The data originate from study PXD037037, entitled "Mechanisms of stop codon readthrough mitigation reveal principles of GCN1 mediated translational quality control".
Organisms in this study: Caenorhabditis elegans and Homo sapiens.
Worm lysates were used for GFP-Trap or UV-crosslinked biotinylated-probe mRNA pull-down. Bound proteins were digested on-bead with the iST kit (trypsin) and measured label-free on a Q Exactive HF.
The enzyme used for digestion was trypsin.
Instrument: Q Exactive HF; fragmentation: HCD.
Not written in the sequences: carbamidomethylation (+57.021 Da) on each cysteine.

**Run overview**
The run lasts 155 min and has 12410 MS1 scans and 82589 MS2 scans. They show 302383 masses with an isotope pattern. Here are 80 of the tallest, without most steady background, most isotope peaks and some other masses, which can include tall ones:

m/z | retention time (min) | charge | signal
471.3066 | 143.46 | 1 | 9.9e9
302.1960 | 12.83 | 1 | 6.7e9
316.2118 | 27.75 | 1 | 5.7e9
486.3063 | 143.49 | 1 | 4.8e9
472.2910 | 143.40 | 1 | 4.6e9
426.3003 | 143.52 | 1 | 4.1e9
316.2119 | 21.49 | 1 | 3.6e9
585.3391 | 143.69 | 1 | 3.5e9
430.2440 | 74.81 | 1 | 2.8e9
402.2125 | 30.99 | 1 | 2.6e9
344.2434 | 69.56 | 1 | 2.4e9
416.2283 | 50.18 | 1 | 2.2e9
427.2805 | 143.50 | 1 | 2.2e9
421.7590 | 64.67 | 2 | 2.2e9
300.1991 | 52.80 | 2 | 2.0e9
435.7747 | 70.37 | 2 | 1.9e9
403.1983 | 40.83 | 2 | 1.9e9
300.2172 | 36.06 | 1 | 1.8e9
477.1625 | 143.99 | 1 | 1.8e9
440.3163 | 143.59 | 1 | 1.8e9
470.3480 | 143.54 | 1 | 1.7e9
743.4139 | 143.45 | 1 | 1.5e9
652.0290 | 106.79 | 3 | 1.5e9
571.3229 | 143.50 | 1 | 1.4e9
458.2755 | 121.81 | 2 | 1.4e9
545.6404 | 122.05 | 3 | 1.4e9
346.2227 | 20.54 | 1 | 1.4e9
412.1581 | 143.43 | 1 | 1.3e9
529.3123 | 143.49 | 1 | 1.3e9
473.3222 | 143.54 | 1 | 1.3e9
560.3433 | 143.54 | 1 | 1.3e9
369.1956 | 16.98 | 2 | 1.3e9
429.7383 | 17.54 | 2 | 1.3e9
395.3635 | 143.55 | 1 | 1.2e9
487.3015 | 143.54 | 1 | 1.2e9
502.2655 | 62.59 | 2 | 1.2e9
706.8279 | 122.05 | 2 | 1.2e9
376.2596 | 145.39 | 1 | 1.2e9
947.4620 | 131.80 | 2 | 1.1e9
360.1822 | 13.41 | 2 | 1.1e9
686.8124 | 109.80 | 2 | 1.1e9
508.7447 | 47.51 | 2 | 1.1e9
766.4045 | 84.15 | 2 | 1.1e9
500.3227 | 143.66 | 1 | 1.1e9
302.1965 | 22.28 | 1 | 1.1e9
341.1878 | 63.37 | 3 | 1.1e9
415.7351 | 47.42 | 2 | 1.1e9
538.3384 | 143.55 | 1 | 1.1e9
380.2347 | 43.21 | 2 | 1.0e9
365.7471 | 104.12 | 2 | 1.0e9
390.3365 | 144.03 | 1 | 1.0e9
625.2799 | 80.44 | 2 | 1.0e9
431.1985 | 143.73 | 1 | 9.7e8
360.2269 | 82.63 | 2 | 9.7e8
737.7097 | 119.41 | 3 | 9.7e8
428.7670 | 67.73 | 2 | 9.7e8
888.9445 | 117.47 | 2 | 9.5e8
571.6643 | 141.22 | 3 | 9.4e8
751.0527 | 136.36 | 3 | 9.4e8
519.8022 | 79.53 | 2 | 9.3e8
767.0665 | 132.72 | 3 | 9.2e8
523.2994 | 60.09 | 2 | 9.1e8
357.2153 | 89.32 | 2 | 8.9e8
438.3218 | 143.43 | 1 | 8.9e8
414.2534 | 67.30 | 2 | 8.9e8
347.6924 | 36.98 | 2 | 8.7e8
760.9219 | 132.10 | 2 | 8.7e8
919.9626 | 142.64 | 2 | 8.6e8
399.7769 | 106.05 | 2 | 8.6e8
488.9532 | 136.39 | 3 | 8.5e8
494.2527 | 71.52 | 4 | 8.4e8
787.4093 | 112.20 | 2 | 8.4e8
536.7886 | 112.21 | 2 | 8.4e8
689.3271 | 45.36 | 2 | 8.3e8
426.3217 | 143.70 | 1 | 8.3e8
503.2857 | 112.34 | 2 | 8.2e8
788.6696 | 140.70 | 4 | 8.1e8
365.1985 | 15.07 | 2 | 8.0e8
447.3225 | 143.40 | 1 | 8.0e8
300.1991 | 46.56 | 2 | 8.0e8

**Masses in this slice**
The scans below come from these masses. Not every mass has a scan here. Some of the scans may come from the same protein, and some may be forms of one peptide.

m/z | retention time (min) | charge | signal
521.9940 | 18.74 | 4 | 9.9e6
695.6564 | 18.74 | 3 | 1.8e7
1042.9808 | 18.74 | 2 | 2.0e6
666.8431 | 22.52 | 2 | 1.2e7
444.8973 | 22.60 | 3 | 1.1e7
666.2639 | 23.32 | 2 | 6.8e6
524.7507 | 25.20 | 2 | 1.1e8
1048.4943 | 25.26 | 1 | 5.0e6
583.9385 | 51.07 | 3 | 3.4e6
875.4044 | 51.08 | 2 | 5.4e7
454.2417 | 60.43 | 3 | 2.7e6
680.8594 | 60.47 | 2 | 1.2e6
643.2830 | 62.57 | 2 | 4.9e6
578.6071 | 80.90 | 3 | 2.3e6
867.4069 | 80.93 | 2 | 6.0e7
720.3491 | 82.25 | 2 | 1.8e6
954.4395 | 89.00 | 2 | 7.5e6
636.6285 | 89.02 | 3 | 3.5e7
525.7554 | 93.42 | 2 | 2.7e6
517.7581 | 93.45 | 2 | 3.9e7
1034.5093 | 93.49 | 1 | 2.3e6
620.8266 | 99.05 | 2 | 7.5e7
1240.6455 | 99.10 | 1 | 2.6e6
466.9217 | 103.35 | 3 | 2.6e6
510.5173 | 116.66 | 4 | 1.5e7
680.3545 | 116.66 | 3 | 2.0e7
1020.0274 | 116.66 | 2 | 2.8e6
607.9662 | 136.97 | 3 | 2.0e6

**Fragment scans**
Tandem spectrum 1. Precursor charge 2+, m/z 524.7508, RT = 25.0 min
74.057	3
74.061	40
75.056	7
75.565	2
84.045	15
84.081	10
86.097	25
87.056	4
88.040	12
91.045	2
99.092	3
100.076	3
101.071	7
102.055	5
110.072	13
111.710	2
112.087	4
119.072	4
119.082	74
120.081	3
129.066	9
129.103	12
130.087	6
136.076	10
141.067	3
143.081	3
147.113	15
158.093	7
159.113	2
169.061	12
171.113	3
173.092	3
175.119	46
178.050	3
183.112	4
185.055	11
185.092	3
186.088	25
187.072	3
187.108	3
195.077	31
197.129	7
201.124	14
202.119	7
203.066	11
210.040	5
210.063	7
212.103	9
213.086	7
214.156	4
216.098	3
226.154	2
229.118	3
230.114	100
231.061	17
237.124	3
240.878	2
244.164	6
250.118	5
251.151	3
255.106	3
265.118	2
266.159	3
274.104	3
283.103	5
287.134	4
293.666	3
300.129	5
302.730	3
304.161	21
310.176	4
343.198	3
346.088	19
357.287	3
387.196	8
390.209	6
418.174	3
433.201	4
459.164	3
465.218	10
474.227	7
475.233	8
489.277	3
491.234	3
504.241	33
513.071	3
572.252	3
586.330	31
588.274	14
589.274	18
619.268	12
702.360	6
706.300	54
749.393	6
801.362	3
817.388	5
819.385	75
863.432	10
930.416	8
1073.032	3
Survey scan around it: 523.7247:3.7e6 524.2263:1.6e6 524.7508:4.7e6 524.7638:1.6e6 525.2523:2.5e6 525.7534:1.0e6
Sequence: TQLSDAEER
Reliability: high, 99%
Protein: Myosin-4 (unc-54, P02566)
Fragment annotation: 74.061 = a1, 84.045 = E-H2O immonium, 86.097 = L/I immonium, 88.040 = D immonium, 101.071 = Q immonium, 102.055 = E immonium, 112.087 = R-NH3 immonium, 158.093 = y1-NH3, 175.119 = y1, 183.112 = int. LS-H2O, 185.055 = int. SD-H2O, 187.072 = int. DA, 201.124 = int. LS, 202.119 = a2, 203.066 = int. SD, 212.103 = b2-H2O, 213.086 = b2-NH3, 230.114 = b2, 274.104 = int. SDA, 287.134 = y2-NH3, 304.161 = y2, 343.198 = b3, 433.201 = y3, 465.218 = y8-H2O^2, 474.227 = y8^2, 504.241 = y4, 619.268 = y5, 706.300 = y6, 819.385 = y7, 930.416 = y8-NH3

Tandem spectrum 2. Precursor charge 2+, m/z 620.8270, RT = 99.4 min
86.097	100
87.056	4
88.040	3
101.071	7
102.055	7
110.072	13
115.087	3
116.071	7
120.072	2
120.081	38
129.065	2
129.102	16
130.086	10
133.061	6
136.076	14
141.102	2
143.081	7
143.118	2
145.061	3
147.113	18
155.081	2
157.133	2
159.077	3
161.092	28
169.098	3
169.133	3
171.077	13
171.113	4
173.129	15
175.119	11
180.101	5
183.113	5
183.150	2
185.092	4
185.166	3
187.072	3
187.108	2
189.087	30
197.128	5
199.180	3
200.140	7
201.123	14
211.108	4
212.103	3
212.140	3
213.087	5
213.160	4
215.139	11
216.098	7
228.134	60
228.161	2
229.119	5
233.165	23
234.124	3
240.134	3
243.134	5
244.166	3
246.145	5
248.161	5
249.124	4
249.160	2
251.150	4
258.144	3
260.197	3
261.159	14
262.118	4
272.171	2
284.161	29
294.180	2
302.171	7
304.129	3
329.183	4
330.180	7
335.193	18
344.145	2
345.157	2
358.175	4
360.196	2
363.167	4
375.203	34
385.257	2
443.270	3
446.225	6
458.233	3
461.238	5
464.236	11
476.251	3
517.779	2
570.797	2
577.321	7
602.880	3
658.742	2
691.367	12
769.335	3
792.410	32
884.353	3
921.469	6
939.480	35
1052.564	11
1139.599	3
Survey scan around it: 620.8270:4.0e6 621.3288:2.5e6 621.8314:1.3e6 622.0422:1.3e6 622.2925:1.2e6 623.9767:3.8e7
Sequence: TSLFTNLESTK
Reliability: high, 99%
Protein: Myosin-4 (unc-54, P02566)
Fragment annotation: 86.097 = L/I immonium, 87.056 = N immonium, 102.055 = E immonium, 120.081 = F immonium, 129.102 = y1-H2O, 130.086 = y1-NH3, 147.113 = y1, 161.092 = a2, 171.077 = b2-H2O, 173.129 = int. SL-CO, 183.113 = int. SL-H2O, 189.087 = b2, 200.140 = int. NL-CO, 201.123 = int. SL, 215.139 = int. LE-CO, 216.098 = int. TN, 228.134 = int. NL, 233.165 = int. LF-CO, 243.134 = int. LE, 248.161 = y2, 249.124 = int. FT, 261.159 = int. LF, 284.161 = b3-H2O, 302.171 = b3, 329.183 = int. TNL, 335.193 = y3, 345.157 = int. FTN-H2O, 363.167 = int. FTN, 446.225 = y4-H2O, 461.238 = y8-H2O^2, 464.236 = y4, 476.251 = int. LFTN, 517.779 = y9-H2O^2, 577.321 = y5, 691.367 = y6, 792.410 = y7, 921.469 = y8-H2O, 939.480 = y8, 1052.564 = y9, 1139.599 = y10

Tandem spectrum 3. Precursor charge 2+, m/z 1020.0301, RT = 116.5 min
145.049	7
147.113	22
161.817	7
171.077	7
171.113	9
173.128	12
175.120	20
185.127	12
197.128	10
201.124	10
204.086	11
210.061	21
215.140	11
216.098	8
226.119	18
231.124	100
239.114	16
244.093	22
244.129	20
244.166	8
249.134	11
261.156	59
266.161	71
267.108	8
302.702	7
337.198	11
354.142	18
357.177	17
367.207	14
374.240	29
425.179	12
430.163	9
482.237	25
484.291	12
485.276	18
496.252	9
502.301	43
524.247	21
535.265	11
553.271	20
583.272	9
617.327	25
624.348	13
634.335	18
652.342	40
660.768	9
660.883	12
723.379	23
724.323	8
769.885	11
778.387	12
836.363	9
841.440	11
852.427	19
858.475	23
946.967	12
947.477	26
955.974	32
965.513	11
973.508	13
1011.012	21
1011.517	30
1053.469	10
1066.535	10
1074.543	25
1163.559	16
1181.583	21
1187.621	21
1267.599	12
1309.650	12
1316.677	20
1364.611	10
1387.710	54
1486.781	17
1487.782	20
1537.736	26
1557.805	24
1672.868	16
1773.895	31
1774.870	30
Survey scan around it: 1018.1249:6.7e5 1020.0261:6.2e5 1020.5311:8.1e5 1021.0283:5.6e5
Sequence: KHTDAVAELTDQLDQLNK
Reliability: high, 99%
Protein: Myosin-4 (unc-54, P02566)
Fragment annotation: 147.113 = y1, 171.113 = int. AV, 197.128 = int. LT-H2O, 215.140 = int. LT, 216.098 = int. DQ-CO, 239.114 = int. HT, 244.093 = int. DQ, 244.129 = y2-NH3, 249.134 = b2-NH3, 261.156 = y2, 266.161 = b2, 354.142 = int. HTD, 357.177 = int. DQL, 367.207 = b3, 374.240 = y3, 425.179 = int. HTDA, 482.237 = b4, 484.291 = y4-H2O, 485.276 = y4-NH3, 502.301 = y4, 535.265 = b5-H2O, 553.271 = b5, 617.327 = y5, 624.348 = a6, 634.335 = b6-H2O, 652.342 = b6, 723.379 = b7, 841.440 = y7-NH3, 852.427 = b8, 858.475 = y7, 946.967 = b17^2, 947.477 = b9-H2O, 955.974 = y17^2, 965.513 = b9, 973.508 = y8, 1011.012 = parent-H2O^2, 1011.517 = parent-NH3^2, 1066.535 = b10, 1074.543 = y9, 1163.559 = b11-H2O, 1181.583 = b11, 1187.621 = y10, 1309.650 = b12, 1316.677 = y11, 1387.710 = y12, 1486.781 = y13, 1487.782 = y13 iso1, 1537.736 = b14, 1557.805 = y14, 1672.868 = y15, 1773.895 = y16

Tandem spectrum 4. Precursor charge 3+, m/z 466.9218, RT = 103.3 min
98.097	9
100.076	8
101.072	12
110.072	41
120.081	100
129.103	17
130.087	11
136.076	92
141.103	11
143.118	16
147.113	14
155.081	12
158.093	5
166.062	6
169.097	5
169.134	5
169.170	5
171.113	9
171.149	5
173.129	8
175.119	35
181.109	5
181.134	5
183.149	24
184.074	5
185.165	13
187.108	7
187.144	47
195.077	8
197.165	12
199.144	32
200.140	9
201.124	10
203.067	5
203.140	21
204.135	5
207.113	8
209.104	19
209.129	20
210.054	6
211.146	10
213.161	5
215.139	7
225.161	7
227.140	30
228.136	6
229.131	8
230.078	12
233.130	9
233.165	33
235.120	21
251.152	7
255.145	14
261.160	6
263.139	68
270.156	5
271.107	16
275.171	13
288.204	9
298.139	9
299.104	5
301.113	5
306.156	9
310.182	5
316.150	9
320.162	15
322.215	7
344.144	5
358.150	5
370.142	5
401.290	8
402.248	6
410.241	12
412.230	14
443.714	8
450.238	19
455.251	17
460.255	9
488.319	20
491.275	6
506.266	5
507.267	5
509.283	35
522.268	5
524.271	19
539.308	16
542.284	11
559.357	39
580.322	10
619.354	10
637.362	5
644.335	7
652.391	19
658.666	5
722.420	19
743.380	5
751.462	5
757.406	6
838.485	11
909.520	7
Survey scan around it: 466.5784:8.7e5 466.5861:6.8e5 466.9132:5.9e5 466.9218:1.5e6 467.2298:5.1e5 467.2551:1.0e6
Sequence: FLNDASVLHNLR
Reliability: high, 98%
Protein: Myosin-4 (unc-54, P02566)
Fragment annotation: 110.072 = H immonium, 120.081 = F immonium, 158.093 = y1-NH3, 175.119 = y1, 233.165 = a2, 261.160 = b2, 270.156 = y4^2, 288.204 = y2, 301.113 = int. NDA, 402.248 = y3, 539.308 = y4, 652.391 = y5, 751.462 = y6, 838.485 = y7, 909.520 = y8

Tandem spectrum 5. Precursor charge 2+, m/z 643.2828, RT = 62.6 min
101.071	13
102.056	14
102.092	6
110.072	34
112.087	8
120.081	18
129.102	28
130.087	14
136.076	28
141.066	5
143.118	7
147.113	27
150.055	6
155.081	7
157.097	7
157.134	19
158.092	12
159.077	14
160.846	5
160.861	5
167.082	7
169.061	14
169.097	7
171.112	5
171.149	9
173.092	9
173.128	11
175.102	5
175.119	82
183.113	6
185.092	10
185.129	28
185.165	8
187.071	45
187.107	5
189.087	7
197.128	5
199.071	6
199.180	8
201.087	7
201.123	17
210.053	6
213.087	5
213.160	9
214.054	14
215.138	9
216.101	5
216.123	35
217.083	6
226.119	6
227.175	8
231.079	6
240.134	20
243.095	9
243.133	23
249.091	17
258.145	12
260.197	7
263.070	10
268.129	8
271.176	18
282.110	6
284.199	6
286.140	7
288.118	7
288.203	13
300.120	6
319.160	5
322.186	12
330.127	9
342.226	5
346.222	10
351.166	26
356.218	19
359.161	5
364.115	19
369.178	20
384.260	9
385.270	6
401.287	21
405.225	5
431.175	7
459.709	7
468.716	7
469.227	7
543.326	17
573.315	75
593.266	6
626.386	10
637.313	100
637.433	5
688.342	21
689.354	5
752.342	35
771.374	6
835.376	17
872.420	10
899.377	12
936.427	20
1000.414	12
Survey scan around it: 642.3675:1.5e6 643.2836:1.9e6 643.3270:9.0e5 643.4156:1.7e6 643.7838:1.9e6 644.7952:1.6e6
Sequence: EGVTM[+15.9949]DPAM[+15.9949]FR
Reliability: high, 99%
Protein: NADH dehydrogenase [ubiquinone] 1 beta subcomplex subunit 4 (nuo-6, Q23098)
Fragment annotation: 102.056 = a1, 112.087 = R-NH3 immonium, 120.081 = F immonium, 158.092 = y1-NH3, 159.077 = a2, 169.061 = b2-H2O, 175.119 = y1, 187.071 = b2, 258.145 = a3, 268.129 = b3-H2O, 286.140 = b3, 319.160 = y5^2, 322.186 = y2, 364.115 = int. TM[+15.9949]D, 369.178 = b4-H2O, 405.225 = y3-CH4SO, 469.227 = y3, 573.315 = y5-CH4SO, 637.313 = y5, 688.342 = y6-CH4SO, 752.342 = y6, 835.376 = y7-CH4SO, 899.377 = y7, 936.427 = y8-CH4SO, 1000.414 = y8

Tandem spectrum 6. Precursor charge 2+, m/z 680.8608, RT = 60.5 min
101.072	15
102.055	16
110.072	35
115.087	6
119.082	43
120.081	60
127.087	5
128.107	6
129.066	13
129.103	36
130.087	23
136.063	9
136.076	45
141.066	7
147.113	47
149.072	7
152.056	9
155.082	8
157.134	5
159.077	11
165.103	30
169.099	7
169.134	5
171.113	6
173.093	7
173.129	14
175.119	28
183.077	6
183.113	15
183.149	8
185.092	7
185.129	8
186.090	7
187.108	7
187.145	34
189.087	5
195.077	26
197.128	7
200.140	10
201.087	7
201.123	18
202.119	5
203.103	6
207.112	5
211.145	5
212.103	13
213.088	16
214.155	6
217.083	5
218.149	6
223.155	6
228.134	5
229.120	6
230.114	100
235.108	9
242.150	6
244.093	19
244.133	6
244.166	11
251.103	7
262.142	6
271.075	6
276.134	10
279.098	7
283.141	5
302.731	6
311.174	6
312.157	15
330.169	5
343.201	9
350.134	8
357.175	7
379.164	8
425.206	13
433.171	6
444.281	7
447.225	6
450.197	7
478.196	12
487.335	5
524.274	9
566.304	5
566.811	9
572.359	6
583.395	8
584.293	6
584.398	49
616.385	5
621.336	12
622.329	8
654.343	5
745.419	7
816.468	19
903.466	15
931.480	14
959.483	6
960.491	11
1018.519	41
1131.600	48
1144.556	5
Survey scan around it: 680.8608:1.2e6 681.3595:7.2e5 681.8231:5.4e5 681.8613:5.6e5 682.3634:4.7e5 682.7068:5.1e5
Against scan 1, the neutral mass is about 312.22 Da heavier. The peaks in common include scan 1's b2 and b3. Shifted by that mass: scan 1's y1 to 487.335 (y4 here), y2 to 616.385 (y5 here), y3 to 745.419 (y6 here), y4 to 816.468 (y7 here), y5 to 931.480 (y8 here).
Sequence: TQLSDAEERLAK
Reliability: high, 99%
Protein: Myosin-4 (unc-54, P02566)
Fragment annotation: 101.072 = Q immonium, 102.055 = E immonium, 129.103 = y1-H2O, 130.087 = y1-NH3, 147.113 = y1, 200.140 = y2-H2O, 201.123 = y2-NH3, 202.119 = a2, 212.103 = b2-H2O, 213.088 = b2-NH3, 218.149 = y2, 230.114 = b2, 343.201 = b3, 487.335 = y4, 566.304 = y10^2, 616.385 = y5, 621.336 = y11-H2O^2, 745.419 = y6, 816.468 = y7, 931.480 = y8, 1018.519 = y9, 1131.600 = y10

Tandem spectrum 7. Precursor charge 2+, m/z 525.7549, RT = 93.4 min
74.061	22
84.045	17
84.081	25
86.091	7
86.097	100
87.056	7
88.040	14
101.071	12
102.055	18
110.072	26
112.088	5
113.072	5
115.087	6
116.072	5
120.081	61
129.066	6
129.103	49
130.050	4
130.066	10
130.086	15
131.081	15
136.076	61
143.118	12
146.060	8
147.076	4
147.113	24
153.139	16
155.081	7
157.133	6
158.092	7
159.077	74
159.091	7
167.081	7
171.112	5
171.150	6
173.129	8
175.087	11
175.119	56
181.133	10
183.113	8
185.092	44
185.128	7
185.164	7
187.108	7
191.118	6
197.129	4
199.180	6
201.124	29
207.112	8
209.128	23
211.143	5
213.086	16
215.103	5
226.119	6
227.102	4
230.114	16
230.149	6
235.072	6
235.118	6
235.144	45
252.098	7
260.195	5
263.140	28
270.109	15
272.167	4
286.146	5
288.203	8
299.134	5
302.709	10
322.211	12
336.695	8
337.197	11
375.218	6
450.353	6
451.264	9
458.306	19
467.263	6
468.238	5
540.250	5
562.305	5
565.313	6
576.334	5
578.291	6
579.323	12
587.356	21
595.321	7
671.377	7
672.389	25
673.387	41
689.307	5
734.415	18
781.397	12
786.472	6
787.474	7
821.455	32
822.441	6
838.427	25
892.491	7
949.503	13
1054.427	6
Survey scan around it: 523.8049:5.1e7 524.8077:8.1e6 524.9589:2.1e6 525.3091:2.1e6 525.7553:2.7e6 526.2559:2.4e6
Sequence: DPGW[+15.9949]QYLR
Reliability: medium, 70%
Protein: Myosin-4 (unc-54, P02566), if the peptide is right
Fragment annotation: 84.045 = Q-NH3 immonium, 86.097 = L/I immonium, 88.040 = a1, 101.071 = Q immonium, 112.088 = R-NH3 immonium, 136.076 = Y immonium, 158.092 = y1-NH3, 159.091 = W immonium, 175.119 = y1, 185.092 = a2, 213.086 = b2, 252.098 = b3-H2O, 270.109 = b3, 288.203 = y2, 451.264 = y3, 468.238 = y7^2, 562.305 = y4-NH3, 579.323 = y4, 781.397 = y5, 838.427 = y6

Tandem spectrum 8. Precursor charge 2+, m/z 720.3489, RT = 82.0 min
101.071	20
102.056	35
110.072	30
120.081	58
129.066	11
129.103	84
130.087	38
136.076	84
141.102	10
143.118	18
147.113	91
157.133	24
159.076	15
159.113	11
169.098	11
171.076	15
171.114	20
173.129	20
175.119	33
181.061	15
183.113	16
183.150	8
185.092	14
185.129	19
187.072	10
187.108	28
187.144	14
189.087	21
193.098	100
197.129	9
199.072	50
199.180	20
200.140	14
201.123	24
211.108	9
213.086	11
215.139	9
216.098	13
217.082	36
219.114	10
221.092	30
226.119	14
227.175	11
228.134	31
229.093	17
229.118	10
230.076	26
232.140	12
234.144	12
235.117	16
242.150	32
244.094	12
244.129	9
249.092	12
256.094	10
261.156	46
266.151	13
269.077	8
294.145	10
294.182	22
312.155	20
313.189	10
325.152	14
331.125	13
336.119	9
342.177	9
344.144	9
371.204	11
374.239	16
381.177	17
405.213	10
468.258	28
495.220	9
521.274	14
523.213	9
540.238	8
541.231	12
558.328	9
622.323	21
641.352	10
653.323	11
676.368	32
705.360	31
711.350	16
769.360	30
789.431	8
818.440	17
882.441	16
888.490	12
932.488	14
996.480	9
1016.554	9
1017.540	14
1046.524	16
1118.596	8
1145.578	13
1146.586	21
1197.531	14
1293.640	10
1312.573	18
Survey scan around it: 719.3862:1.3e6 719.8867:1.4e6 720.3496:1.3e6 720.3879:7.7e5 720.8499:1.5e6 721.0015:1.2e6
Sequence: ESLNNLM[+15.9949]TM[+15.9949]LNK
Reliability: high, 99%
Protein: Myosin-4 (unc-54, P02566)
Fragment annotation: 102.056 = a1, 129.103 = y1-H2O, 130.087 = y1-NH3, 147.113 = y1, 189.087 = a2, 199.072 = b2-H2O, 217.082 = b2, 244.129 = y2-NH3, 261.156 = y2, 312.155 = b3-H2O, 342.177 = int. LNN, 374.239 = y3, 521.274 = y4, 540.238 = b5-H2O, 541.231 = b5-NH3, 558.328 = y5-CH4SO, 622.323 = y5, 653.323 = b6-H2O, 705.360 = y6-CH4SO, 769.360 = y6, 818.440 = y7-CH4SO, 882.441 = y7, 932.488 = y8-CH4SO, 996.480 = y8, 1046.524 = y9-CH4SO

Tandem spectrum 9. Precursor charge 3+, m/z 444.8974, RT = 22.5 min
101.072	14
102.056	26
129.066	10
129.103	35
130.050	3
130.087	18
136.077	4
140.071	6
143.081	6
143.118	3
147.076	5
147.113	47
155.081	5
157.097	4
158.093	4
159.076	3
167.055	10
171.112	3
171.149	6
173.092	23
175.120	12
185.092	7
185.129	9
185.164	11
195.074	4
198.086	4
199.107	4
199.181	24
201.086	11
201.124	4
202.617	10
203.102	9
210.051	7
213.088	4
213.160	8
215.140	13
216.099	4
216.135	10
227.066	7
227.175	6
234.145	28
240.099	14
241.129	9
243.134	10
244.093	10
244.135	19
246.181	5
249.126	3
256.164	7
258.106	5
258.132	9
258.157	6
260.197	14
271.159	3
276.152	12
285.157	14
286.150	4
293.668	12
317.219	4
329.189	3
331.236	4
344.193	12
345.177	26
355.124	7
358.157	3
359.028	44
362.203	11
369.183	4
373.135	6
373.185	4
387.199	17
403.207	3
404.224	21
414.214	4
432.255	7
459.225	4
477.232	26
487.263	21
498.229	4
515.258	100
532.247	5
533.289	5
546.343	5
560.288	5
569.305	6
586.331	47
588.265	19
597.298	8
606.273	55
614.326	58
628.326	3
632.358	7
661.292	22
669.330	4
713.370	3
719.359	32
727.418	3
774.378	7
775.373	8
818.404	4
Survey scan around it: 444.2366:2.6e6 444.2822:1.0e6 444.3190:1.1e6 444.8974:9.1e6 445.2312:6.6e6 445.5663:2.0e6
Sequence: TREQVLEDQSK
Reliability: high, 99%
Protein: Myosin-4 (unc-54, P02566)
Fragment annotation: 101.072 = Q immonium, 102.056 = E immonium, 129.103 = y1-H2O, 130.087 = y1-NH3, 147.113 = y1, 173.092 = y3-NH3^2, 185.164 = int. VL-CO, 198.086 = int. QS-H2O, 213.160 = int. VL, 215.140 = int. LE-CO, 216.099 = int. QS, 216.135 = y2-H2O, 234.145 = y2, 241.129 = b2-NH3, 243.134 = int. LE, 244.093 = int. DQ, 249.126 = b4-H2O^2, 258.132 = b4^2, 258.157 = b2, 286.150 = int. RE, 344.193 = y3-H2O, 345.177 = y3-NH3, 355.124 = int. EDQ-H2O, 362.203 = y3, 373.135 = int. EDQ, 387.199 = b3, 414.214 = int. REQ, 459.225 = y4-H2O, 477.232 = y4, 487.263 = a4, 498.229 = b4-NH3, 515.258 = b4, 586.331 = a5, 588.265 = y5-H2O, 597.298 = b5-NH3, 606.273 = y5, 614.326 = b5, 719.359 = y6, 727.418 = b6

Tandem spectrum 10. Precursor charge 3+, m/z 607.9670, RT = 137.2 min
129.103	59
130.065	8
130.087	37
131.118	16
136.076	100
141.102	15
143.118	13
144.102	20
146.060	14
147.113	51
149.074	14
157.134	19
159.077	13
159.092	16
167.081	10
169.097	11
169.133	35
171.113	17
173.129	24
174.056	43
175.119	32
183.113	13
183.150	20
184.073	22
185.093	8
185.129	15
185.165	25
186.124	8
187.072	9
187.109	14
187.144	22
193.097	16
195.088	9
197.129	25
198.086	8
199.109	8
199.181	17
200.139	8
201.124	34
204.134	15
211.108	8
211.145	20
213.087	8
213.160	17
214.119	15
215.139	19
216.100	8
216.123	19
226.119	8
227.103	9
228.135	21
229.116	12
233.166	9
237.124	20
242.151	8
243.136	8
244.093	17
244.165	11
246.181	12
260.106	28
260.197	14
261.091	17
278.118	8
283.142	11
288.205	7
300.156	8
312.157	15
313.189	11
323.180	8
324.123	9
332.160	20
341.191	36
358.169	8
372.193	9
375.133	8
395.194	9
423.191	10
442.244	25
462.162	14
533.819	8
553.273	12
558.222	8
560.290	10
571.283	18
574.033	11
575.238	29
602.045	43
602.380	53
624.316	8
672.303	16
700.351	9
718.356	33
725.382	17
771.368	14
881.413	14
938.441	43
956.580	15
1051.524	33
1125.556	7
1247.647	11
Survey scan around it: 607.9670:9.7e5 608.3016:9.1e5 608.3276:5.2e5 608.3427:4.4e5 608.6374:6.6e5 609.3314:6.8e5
Sequence: LW[+31.9898]QDPVLGYFETHGK
Reliability: fairly high, 90%
Protein: NADH dehydrogenase [ubiquinone] 1 beta subcomplex subunit 4 (nuo-6, Q23098)
Fragment annotation: 129.103 = y1-H2O, 130.087 = y1-NH3, 136.076 = Y immonium, 147.113 = y1, 159.092 = W immonium, 186.124 = y2-H2O, 187.109 = y2-NH3, 204.134 = y2, 312.157 = int. DPV, 323.180 = y3-H2O, 332.160 = b2, 341.191 = y3, 442.244 = y4, 462.162 = int. W[+31.9898]QD, 553.273 = y5-H2O, 558.222 = b4-NH3, 571.283 = y5, 575.238 = b4, 624.316 = y11^2, 672.303 = b5, 700.351 = y6-H2O, 718.356 = y6, 771.368 = b6, 881.413 = y7, 938.441 = y8, 1051.524 = y9, 1247.647 = y11

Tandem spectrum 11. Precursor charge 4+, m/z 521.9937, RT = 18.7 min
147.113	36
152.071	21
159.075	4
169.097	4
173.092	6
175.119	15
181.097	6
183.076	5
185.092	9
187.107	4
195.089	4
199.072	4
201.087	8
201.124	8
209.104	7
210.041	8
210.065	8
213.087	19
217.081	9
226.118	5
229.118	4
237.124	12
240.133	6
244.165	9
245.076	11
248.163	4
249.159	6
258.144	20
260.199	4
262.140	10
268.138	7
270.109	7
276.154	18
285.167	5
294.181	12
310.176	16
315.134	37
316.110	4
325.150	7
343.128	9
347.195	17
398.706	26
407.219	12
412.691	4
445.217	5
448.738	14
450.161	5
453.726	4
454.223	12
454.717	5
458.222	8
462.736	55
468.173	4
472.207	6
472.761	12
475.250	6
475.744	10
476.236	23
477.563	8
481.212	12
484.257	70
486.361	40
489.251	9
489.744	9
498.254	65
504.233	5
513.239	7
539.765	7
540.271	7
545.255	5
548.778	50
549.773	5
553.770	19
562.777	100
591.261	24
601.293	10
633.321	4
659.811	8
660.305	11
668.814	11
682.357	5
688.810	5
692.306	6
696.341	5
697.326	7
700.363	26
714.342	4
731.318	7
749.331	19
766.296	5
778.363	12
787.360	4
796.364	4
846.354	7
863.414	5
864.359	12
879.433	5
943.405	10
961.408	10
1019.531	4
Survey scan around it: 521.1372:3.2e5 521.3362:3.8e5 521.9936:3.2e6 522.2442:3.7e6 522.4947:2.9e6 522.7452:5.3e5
Sequence: QRPREEQAEPDGTDEAEK
Reliability: high, 99%
Protein: Myosin-4 (unc-54, P02566)
Fragment annotation: 147.113 = y1, 159.075 = int. GT, 173.092 = int. AE-CO, 183.076 = int. AE-H2O, 185.092 = int. PD-CO, 199.072 = int. TD-H2O, 201.087 = int. AE, 213.087 = int. PD, 217.081 = int. TD, 245.076 = int. DE, 258.144 = y2-H2O, 268.138 = b2-NH3, 270.109 = int. PDG, 276.154 = y2, 285.167 = b2, 347.195 = y3, 398.706 = b6^2, 453.726 = b7-H2O^2, 454.223 = b7-NH3^2, 458.222 = y4-H2O, 462.736 = b7^2, 472.207 = y9-H2O^2, 476.236 = y4, 481.212 = y9^2, 489.251 = b8-H2O^2, 489.744 = b8-NH3^2, 498.254 = b8^2, 553.770 = b9-H2O^2, 562.777 = b9^2, 591.261 = y5, 659.811 = b11-H2O^2, 660.305 = b11-NH3^2, 668.814 = b11^2, 688.810 = b12-NH3^2, 692.306 = y6, 697.326 = b12^2, 731.318 = y7-H2O, 749.331 = y7, 796.364 = b14-H2O^2, 846.354 = y8-H2O, 864.359 = y8, 943.405 = y9-H2O, 961.408 = y9

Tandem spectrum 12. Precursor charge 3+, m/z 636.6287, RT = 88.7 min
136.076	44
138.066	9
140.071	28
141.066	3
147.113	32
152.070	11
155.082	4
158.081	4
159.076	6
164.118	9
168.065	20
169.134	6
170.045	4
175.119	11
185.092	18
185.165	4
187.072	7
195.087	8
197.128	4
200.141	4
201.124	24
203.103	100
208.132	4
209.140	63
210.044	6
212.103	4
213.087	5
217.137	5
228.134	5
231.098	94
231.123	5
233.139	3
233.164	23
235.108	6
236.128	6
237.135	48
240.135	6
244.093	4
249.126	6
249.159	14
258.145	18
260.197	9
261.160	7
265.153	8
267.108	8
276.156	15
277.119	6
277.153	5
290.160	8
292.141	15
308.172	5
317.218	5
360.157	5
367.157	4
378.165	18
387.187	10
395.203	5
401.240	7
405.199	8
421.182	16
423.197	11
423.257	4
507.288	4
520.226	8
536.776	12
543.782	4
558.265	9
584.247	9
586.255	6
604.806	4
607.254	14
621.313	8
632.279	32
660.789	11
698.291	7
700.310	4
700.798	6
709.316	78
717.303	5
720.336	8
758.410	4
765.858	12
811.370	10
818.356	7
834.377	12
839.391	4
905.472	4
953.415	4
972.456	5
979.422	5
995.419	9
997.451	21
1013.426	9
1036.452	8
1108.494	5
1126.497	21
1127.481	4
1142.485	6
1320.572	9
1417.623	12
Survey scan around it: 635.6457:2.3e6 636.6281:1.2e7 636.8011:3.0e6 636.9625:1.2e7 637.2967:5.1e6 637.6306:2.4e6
Sequence: TEFLPGHEYNLSDEEK
Reliability: high, 99%
Protein: NADH dehydrogenase [ubiquinone] 1 beta subcomplex subunit 4 (nuo-6, Q23098)
Fragment annotation: 136.076 = Y immonium, 147.113 = y1, 155.082 = int. PG, 195.087 = int. GH, 200.141 = int. NL-CO, 201.124 = int. LS, 203.103 = y3^2, 213.087 = b2-H2O, 228.134 = int. NL, 231.098 = b2, 233.164 = int. FL-CO, 249.126 = int. EF-CO, 258.145 = y2-H2O, 261.160 = int. FL, 267.108 = int. HE, 276.156 = y2, 277.119 = int. EF, 292.141 = int. PGH, 360.157 = b3-H2O, 378.165 = b3, 387.187 = y3-H2O, 405.199 = y3, 421.182 = int. PGHE, 520.226 = y4, 584.247 = int. PGHEY, 586.255 = b10-NH3^2, 607.254 = y5, 632.279 = y10^2, 660.789 = y11^2, 698.291 = int. PGHEYN, 700.310 = y12-H2O^2, 700.798 = y12-NH3^2, 709.316 = y12^2, 720.336 = y6, 765.858 = y13^2, 834.377 = y7, 839.391 = y14^2, 997.451 = y8, 1126.497 = y9, 1320.572 = y11, 1417.623 = y12

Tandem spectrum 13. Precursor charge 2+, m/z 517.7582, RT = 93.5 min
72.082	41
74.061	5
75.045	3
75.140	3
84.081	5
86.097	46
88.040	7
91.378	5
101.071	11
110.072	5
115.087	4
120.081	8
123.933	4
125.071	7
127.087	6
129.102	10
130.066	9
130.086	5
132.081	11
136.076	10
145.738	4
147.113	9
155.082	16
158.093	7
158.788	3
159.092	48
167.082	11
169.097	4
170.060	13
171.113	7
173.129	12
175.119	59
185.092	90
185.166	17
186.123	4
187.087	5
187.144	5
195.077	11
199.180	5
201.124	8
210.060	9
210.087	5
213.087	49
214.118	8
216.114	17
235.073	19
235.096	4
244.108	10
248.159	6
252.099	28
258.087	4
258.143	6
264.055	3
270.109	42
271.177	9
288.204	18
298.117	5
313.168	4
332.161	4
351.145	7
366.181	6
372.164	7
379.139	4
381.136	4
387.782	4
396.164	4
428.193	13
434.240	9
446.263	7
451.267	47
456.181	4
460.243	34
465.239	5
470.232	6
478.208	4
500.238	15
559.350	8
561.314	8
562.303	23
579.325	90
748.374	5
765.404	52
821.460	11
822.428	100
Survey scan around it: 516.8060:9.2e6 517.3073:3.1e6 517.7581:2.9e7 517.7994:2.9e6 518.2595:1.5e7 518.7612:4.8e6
Sequence: DPGWQYLR
Reliability: high, 99%
Protein: Myosin-4 (unc-54, P02566)
Fragment annotation: 86.097 = L/I immonium, 88.040 = a1, 101.071 = Q immonium, 127.087 = int. PG-CO, 136.076 = Y immonium, 155.082 = int. PG, 158.093 = y1-NH3, 159.092 = W immonium, 175.119 = y1, 185.092 = a2, 195.077 = b2-H2O, 213.087 = b2, 216.114 = int. GW-CO, 244.108 = int. GW, 252.099 = b3-H2O, 270.109 = b3, 271.177 = y2-NH3, 288.204 = y2, 372.164 = int. GWQ, 434.240 = y3-NH3, 451.267 = y3, 460.243 = y7^2, 478.208 = int. WQY, 561.314 = y4-H2O, 562.303 = y4-NH3, 579.325 = y4, 748.374 = y5-NH3, 765.404 = y5, 822.428 = y6

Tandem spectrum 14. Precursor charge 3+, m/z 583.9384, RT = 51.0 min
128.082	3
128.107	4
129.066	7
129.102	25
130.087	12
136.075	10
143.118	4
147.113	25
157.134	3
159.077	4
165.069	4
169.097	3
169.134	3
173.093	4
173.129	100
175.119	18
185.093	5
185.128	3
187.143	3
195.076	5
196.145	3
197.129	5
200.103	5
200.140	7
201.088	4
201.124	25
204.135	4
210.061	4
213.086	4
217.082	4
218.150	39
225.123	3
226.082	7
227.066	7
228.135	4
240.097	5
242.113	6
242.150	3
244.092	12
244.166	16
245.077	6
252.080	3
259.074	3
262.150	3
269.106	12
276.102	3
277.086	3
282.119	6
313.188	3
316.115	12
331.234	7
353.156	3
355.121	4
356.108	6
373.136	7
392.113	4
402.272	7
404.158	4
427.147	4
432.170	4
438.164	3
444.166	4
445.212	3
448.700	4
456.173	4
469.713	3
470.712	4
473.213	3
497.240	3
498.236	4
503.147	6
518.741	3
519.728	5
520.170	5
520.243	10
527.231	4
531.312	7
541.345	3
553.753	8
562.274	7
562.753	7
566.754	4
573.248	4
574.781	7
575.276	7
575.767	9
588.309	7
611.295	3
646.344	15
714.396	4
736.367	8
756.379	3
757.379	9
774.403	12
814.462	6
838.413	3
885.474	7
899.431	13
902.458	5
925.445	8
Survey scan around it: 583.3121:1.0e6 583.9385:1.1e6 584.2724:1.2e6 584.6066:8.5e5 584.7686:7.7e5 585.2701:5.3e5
Sequence: SLQDEM[+15.9949]QQQDEAIAK
Reliability: high, 99%
Protein: Myosin-4 (unc-54, P02566)
Fragment annotation: 129.102 = y1-H2O, 130.087 = y1-NH3, 147.113 = y1, 173.129 = a2, 200.140 = y2-H2O, 201.124 = b2, 218.150 = y2, 316.115 = int. DEA, 331.234 = y3, 373.136 = int. QDE, 392.113 = int. DEM[+15.9949], 402.272 = y4, 404.158 = int. M[+15.9949]QQ, 520.170 = int. QDEM[+15.9949], 531.312 = y5, 573.248 = b5, 646.344 = y6, 757.379 = y7-NH3, 774.403 = y7, 902.458 = y8

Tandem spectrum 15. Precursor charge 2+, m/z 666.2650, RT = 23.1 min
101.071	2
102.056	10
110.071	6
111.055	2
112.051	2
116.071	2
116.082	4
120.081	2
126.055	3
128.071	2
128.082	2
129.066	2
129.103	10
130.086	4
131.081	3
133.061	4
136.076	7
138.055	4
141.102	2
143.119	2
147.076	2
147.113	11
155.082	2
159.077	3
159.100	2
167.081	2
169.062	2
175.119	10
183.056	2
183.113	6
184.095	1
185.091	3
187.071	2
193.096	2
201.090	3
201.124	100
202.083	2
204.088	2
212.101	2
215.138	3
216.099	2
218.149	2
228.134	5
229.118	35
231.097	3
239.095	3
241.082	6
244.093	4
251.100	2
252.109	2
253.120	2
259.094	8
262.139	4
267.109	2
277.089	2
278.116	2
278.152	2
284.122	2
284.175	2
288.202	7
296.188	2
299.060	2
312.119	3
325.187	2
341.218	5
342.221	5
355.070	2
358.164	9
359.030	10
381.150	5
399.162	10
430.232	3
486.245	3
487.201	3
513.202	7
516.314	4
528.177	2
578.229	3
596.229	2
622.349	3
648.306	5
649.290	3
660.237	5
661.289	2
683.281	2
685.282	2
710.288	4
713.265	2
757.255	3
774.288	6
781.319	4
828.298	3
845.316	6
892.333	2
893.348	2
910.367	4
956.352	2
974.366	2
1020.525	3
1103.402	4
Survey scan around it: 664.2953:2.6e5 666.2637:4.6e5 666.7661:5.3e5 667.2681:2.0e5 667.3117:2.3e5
Sequence: DLEEANM[+15.9949]NHEN
Reliability: high, 99%
Protein: Myosin-4 (unc-54, P02566)
Fragment annotation: 102.056 = E immonium, 110.071 = H immonium, 133.061 = y1, 201.124 = a2, 229.118 = b2, 231.097 = int. EE-CO, 241.082 = int. EE-H2O, 244.093 = y2-H2O, 252.109 = int. NH, 259.094 = int. EE, 267.109 = int. HE, 358.164 = b3, 381.150 = y3-H2O, 399.162 = y3, 487.201 = b4, 513.202 = y4, 660.237 = y5, 710.288 = y6-CH4SO, 757.255 = y6-NH3, 774.288 = y6, 781.319 = y7-CH4SO, 828.298 = y7-NH3, 845.316 = y7, 910.367 = y8-CH4SO, 956.352 = y8-H2O, 974.366 = y8, 1103.402 = y9

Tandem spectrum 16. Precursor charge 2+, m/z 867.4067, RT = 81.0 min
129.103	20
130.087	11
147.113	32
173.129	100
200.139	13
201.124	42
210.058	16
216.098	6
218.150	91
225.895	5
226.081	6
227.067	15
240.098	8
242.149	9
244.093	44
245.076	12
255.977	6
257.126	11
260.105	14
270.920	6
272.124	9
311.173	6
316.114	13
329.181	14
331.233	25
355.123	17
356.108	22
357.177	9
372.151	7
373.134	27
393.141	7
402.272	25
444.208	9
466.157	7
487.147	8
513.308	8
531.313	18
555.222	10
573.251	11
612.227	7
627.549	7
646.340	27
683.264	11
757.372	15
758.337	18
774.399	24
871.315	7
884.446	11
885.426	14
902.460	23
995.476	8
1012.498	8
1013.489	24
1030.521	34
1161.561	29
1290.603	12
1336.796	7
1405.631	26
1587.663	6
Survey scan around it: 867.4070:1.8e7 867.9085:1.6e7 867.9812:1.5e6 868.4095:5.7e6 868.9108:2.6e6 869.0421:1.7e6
Against scan 14, this peptide measures about 15.99 Da lighter. The peaks in common include that scan's y1, y2, y3, y4, y5, y6, y7 and y8.
Sequence: SLQDEMQQQDEAIAK
Reliability: high, 99%
Protein: Myosin-4 (unc-54, P02566)
Fragment annotation: 129.103 = y1-H2O, 130.087 = y1-NH3, 147.113 = y1, 173.129 = a2, 200.139 = y2-H2O, 201.124 = b2, 216.098 = int. QD-CO, 218.150 = y2, 227.067 = int. DE-H2O, 242.149 = int. LQ, 244.093 = int. QD, 245.076 = int. DE, 257.126 = int. QQ, 260.105 = int. MQ, 311.173 = b3-H2O, 316.114 = int. DEA, 329.181 = b3, 331.233 = y3, 355.123 = int. QDE-H2O, 357.177 = int. LQD, 372.151 = int. QQD, 373.134 = int. QDE, 402.272 = y4, 444.208 = b4, 513.308 = y5-H2O, 531.313 = y5, 573.251 = b5, 646.340 = y6, 757.372 = y7-NH3, 758.337 = y13-H2O^2, 774.399 = y7, 884.446 = y8-H2O, 885.426 = y8-NH3, 902.460 = y8, 1012.498 = y9-H2O, 1013.489 = y9-NH3, 1030.521 = y9, 1161.561 = y10, 1290.603 = y11, 1405.631 = y12

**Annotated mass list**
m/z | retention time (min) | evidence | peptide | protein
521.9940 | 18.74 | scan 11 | QRPREEQAEPDGTDEAEK | unc-54
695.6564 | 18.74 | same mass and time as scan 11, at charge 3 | QRPREEQAEPDGTDEAEK | unc-54
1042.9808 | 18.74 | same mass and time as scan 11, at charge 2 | QRPREEQAEPDGTDEAEK | unc-54
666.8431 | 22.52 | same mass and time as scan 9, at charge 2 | TREQVLEDQSK | unc-54
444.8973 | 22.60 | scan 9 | TREQVLEDQSK | unc-54
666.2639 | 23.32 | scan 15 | DLEEANM[+15.9949]NHEN | unc-54
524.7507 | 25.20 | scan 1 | TQLSDAEER | unc-54
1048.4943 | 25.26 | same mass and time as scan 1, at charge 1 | TQLSDAEER | unc-54
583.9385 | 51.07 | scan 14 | SLQDEM[+15.9949]QQQDEAIAK | unc-54
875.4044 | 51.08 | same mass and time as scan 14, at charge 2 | SLQDEM[+15.9949]QQQDEAIAK | unc-54
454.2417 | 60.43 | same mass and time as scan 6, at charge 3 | TQLSDAEERLAK | unc-54
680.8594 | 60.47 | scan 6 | TQLSDAEERLAK | unc-54
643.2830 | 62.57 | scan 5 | EGVTM[+15.9949]DPAM[+15.9949]FR | nuo-6
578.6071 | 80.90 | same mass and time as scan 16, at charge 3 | SLQDEMQQQDEAIAK | unc-54
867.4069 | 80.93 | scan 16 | SLQDEMQQQDEAIAK | unc-54
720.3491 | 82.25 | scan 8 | ESLNNLM[+15.9949]TM[+15.9949]LNK | unc-54
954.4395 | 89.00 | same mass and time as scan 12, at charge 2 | TEFLPGHEYNLSDEEK | nuo-6
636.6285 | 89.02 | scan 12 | TEFLPGHEYNLSDEEK | nuo-6
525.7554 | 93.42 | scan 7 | DPGW[+15.9949]QYLR (uncertain) | unc-54, if the peptide is right
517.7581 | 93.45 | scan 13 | DPGWQYLR | unc-54
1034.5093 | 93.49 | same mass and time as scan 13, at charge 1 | DPGWQYLR | unc-54
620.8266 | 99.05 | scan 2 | TSLFTNLESTK | unc-54
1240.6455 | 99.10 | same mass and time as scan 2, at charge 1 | TSLFTNLESTK | unc-54
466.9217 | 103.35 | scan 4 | FLNDASVLHNLR | unc-54
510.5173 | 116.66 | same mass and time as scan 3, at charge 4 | KHTDAVAELTDQLDQLNK | unc-54
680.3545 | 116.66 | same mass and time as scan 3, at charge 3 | KHTDAVAELTDQLDQLNK | unc-54
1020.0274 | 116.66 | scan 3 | KHTDAVAELTDQLDQLNK | unc-54
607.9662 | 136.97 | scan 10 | LW[+31.9898]QDPVLGYFETHGK | nuo-6

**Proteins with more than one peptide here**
- Scans 1, 2, 3, 4, 6, 8, 9, 11, 13, 14, 15 and 16: 11 peptides of Myosin-4 (unc-54, P02566). These scans cover residues 6-13, 15-25, 91-102, 364-381, 660-671, 894-916, 986-1000, 1186-1196 and 1204-1221 of its 1963 residues. Scan 7 may belong here too.
- Scans 5, 10 and 12: 3 peptides of NADH dehydrogenase [ubiquinone] 1 beta subcomplex subunit 4 (nuo-6, Q23098). These scans cover residues 21-51 and 82-92 of its 172 residues.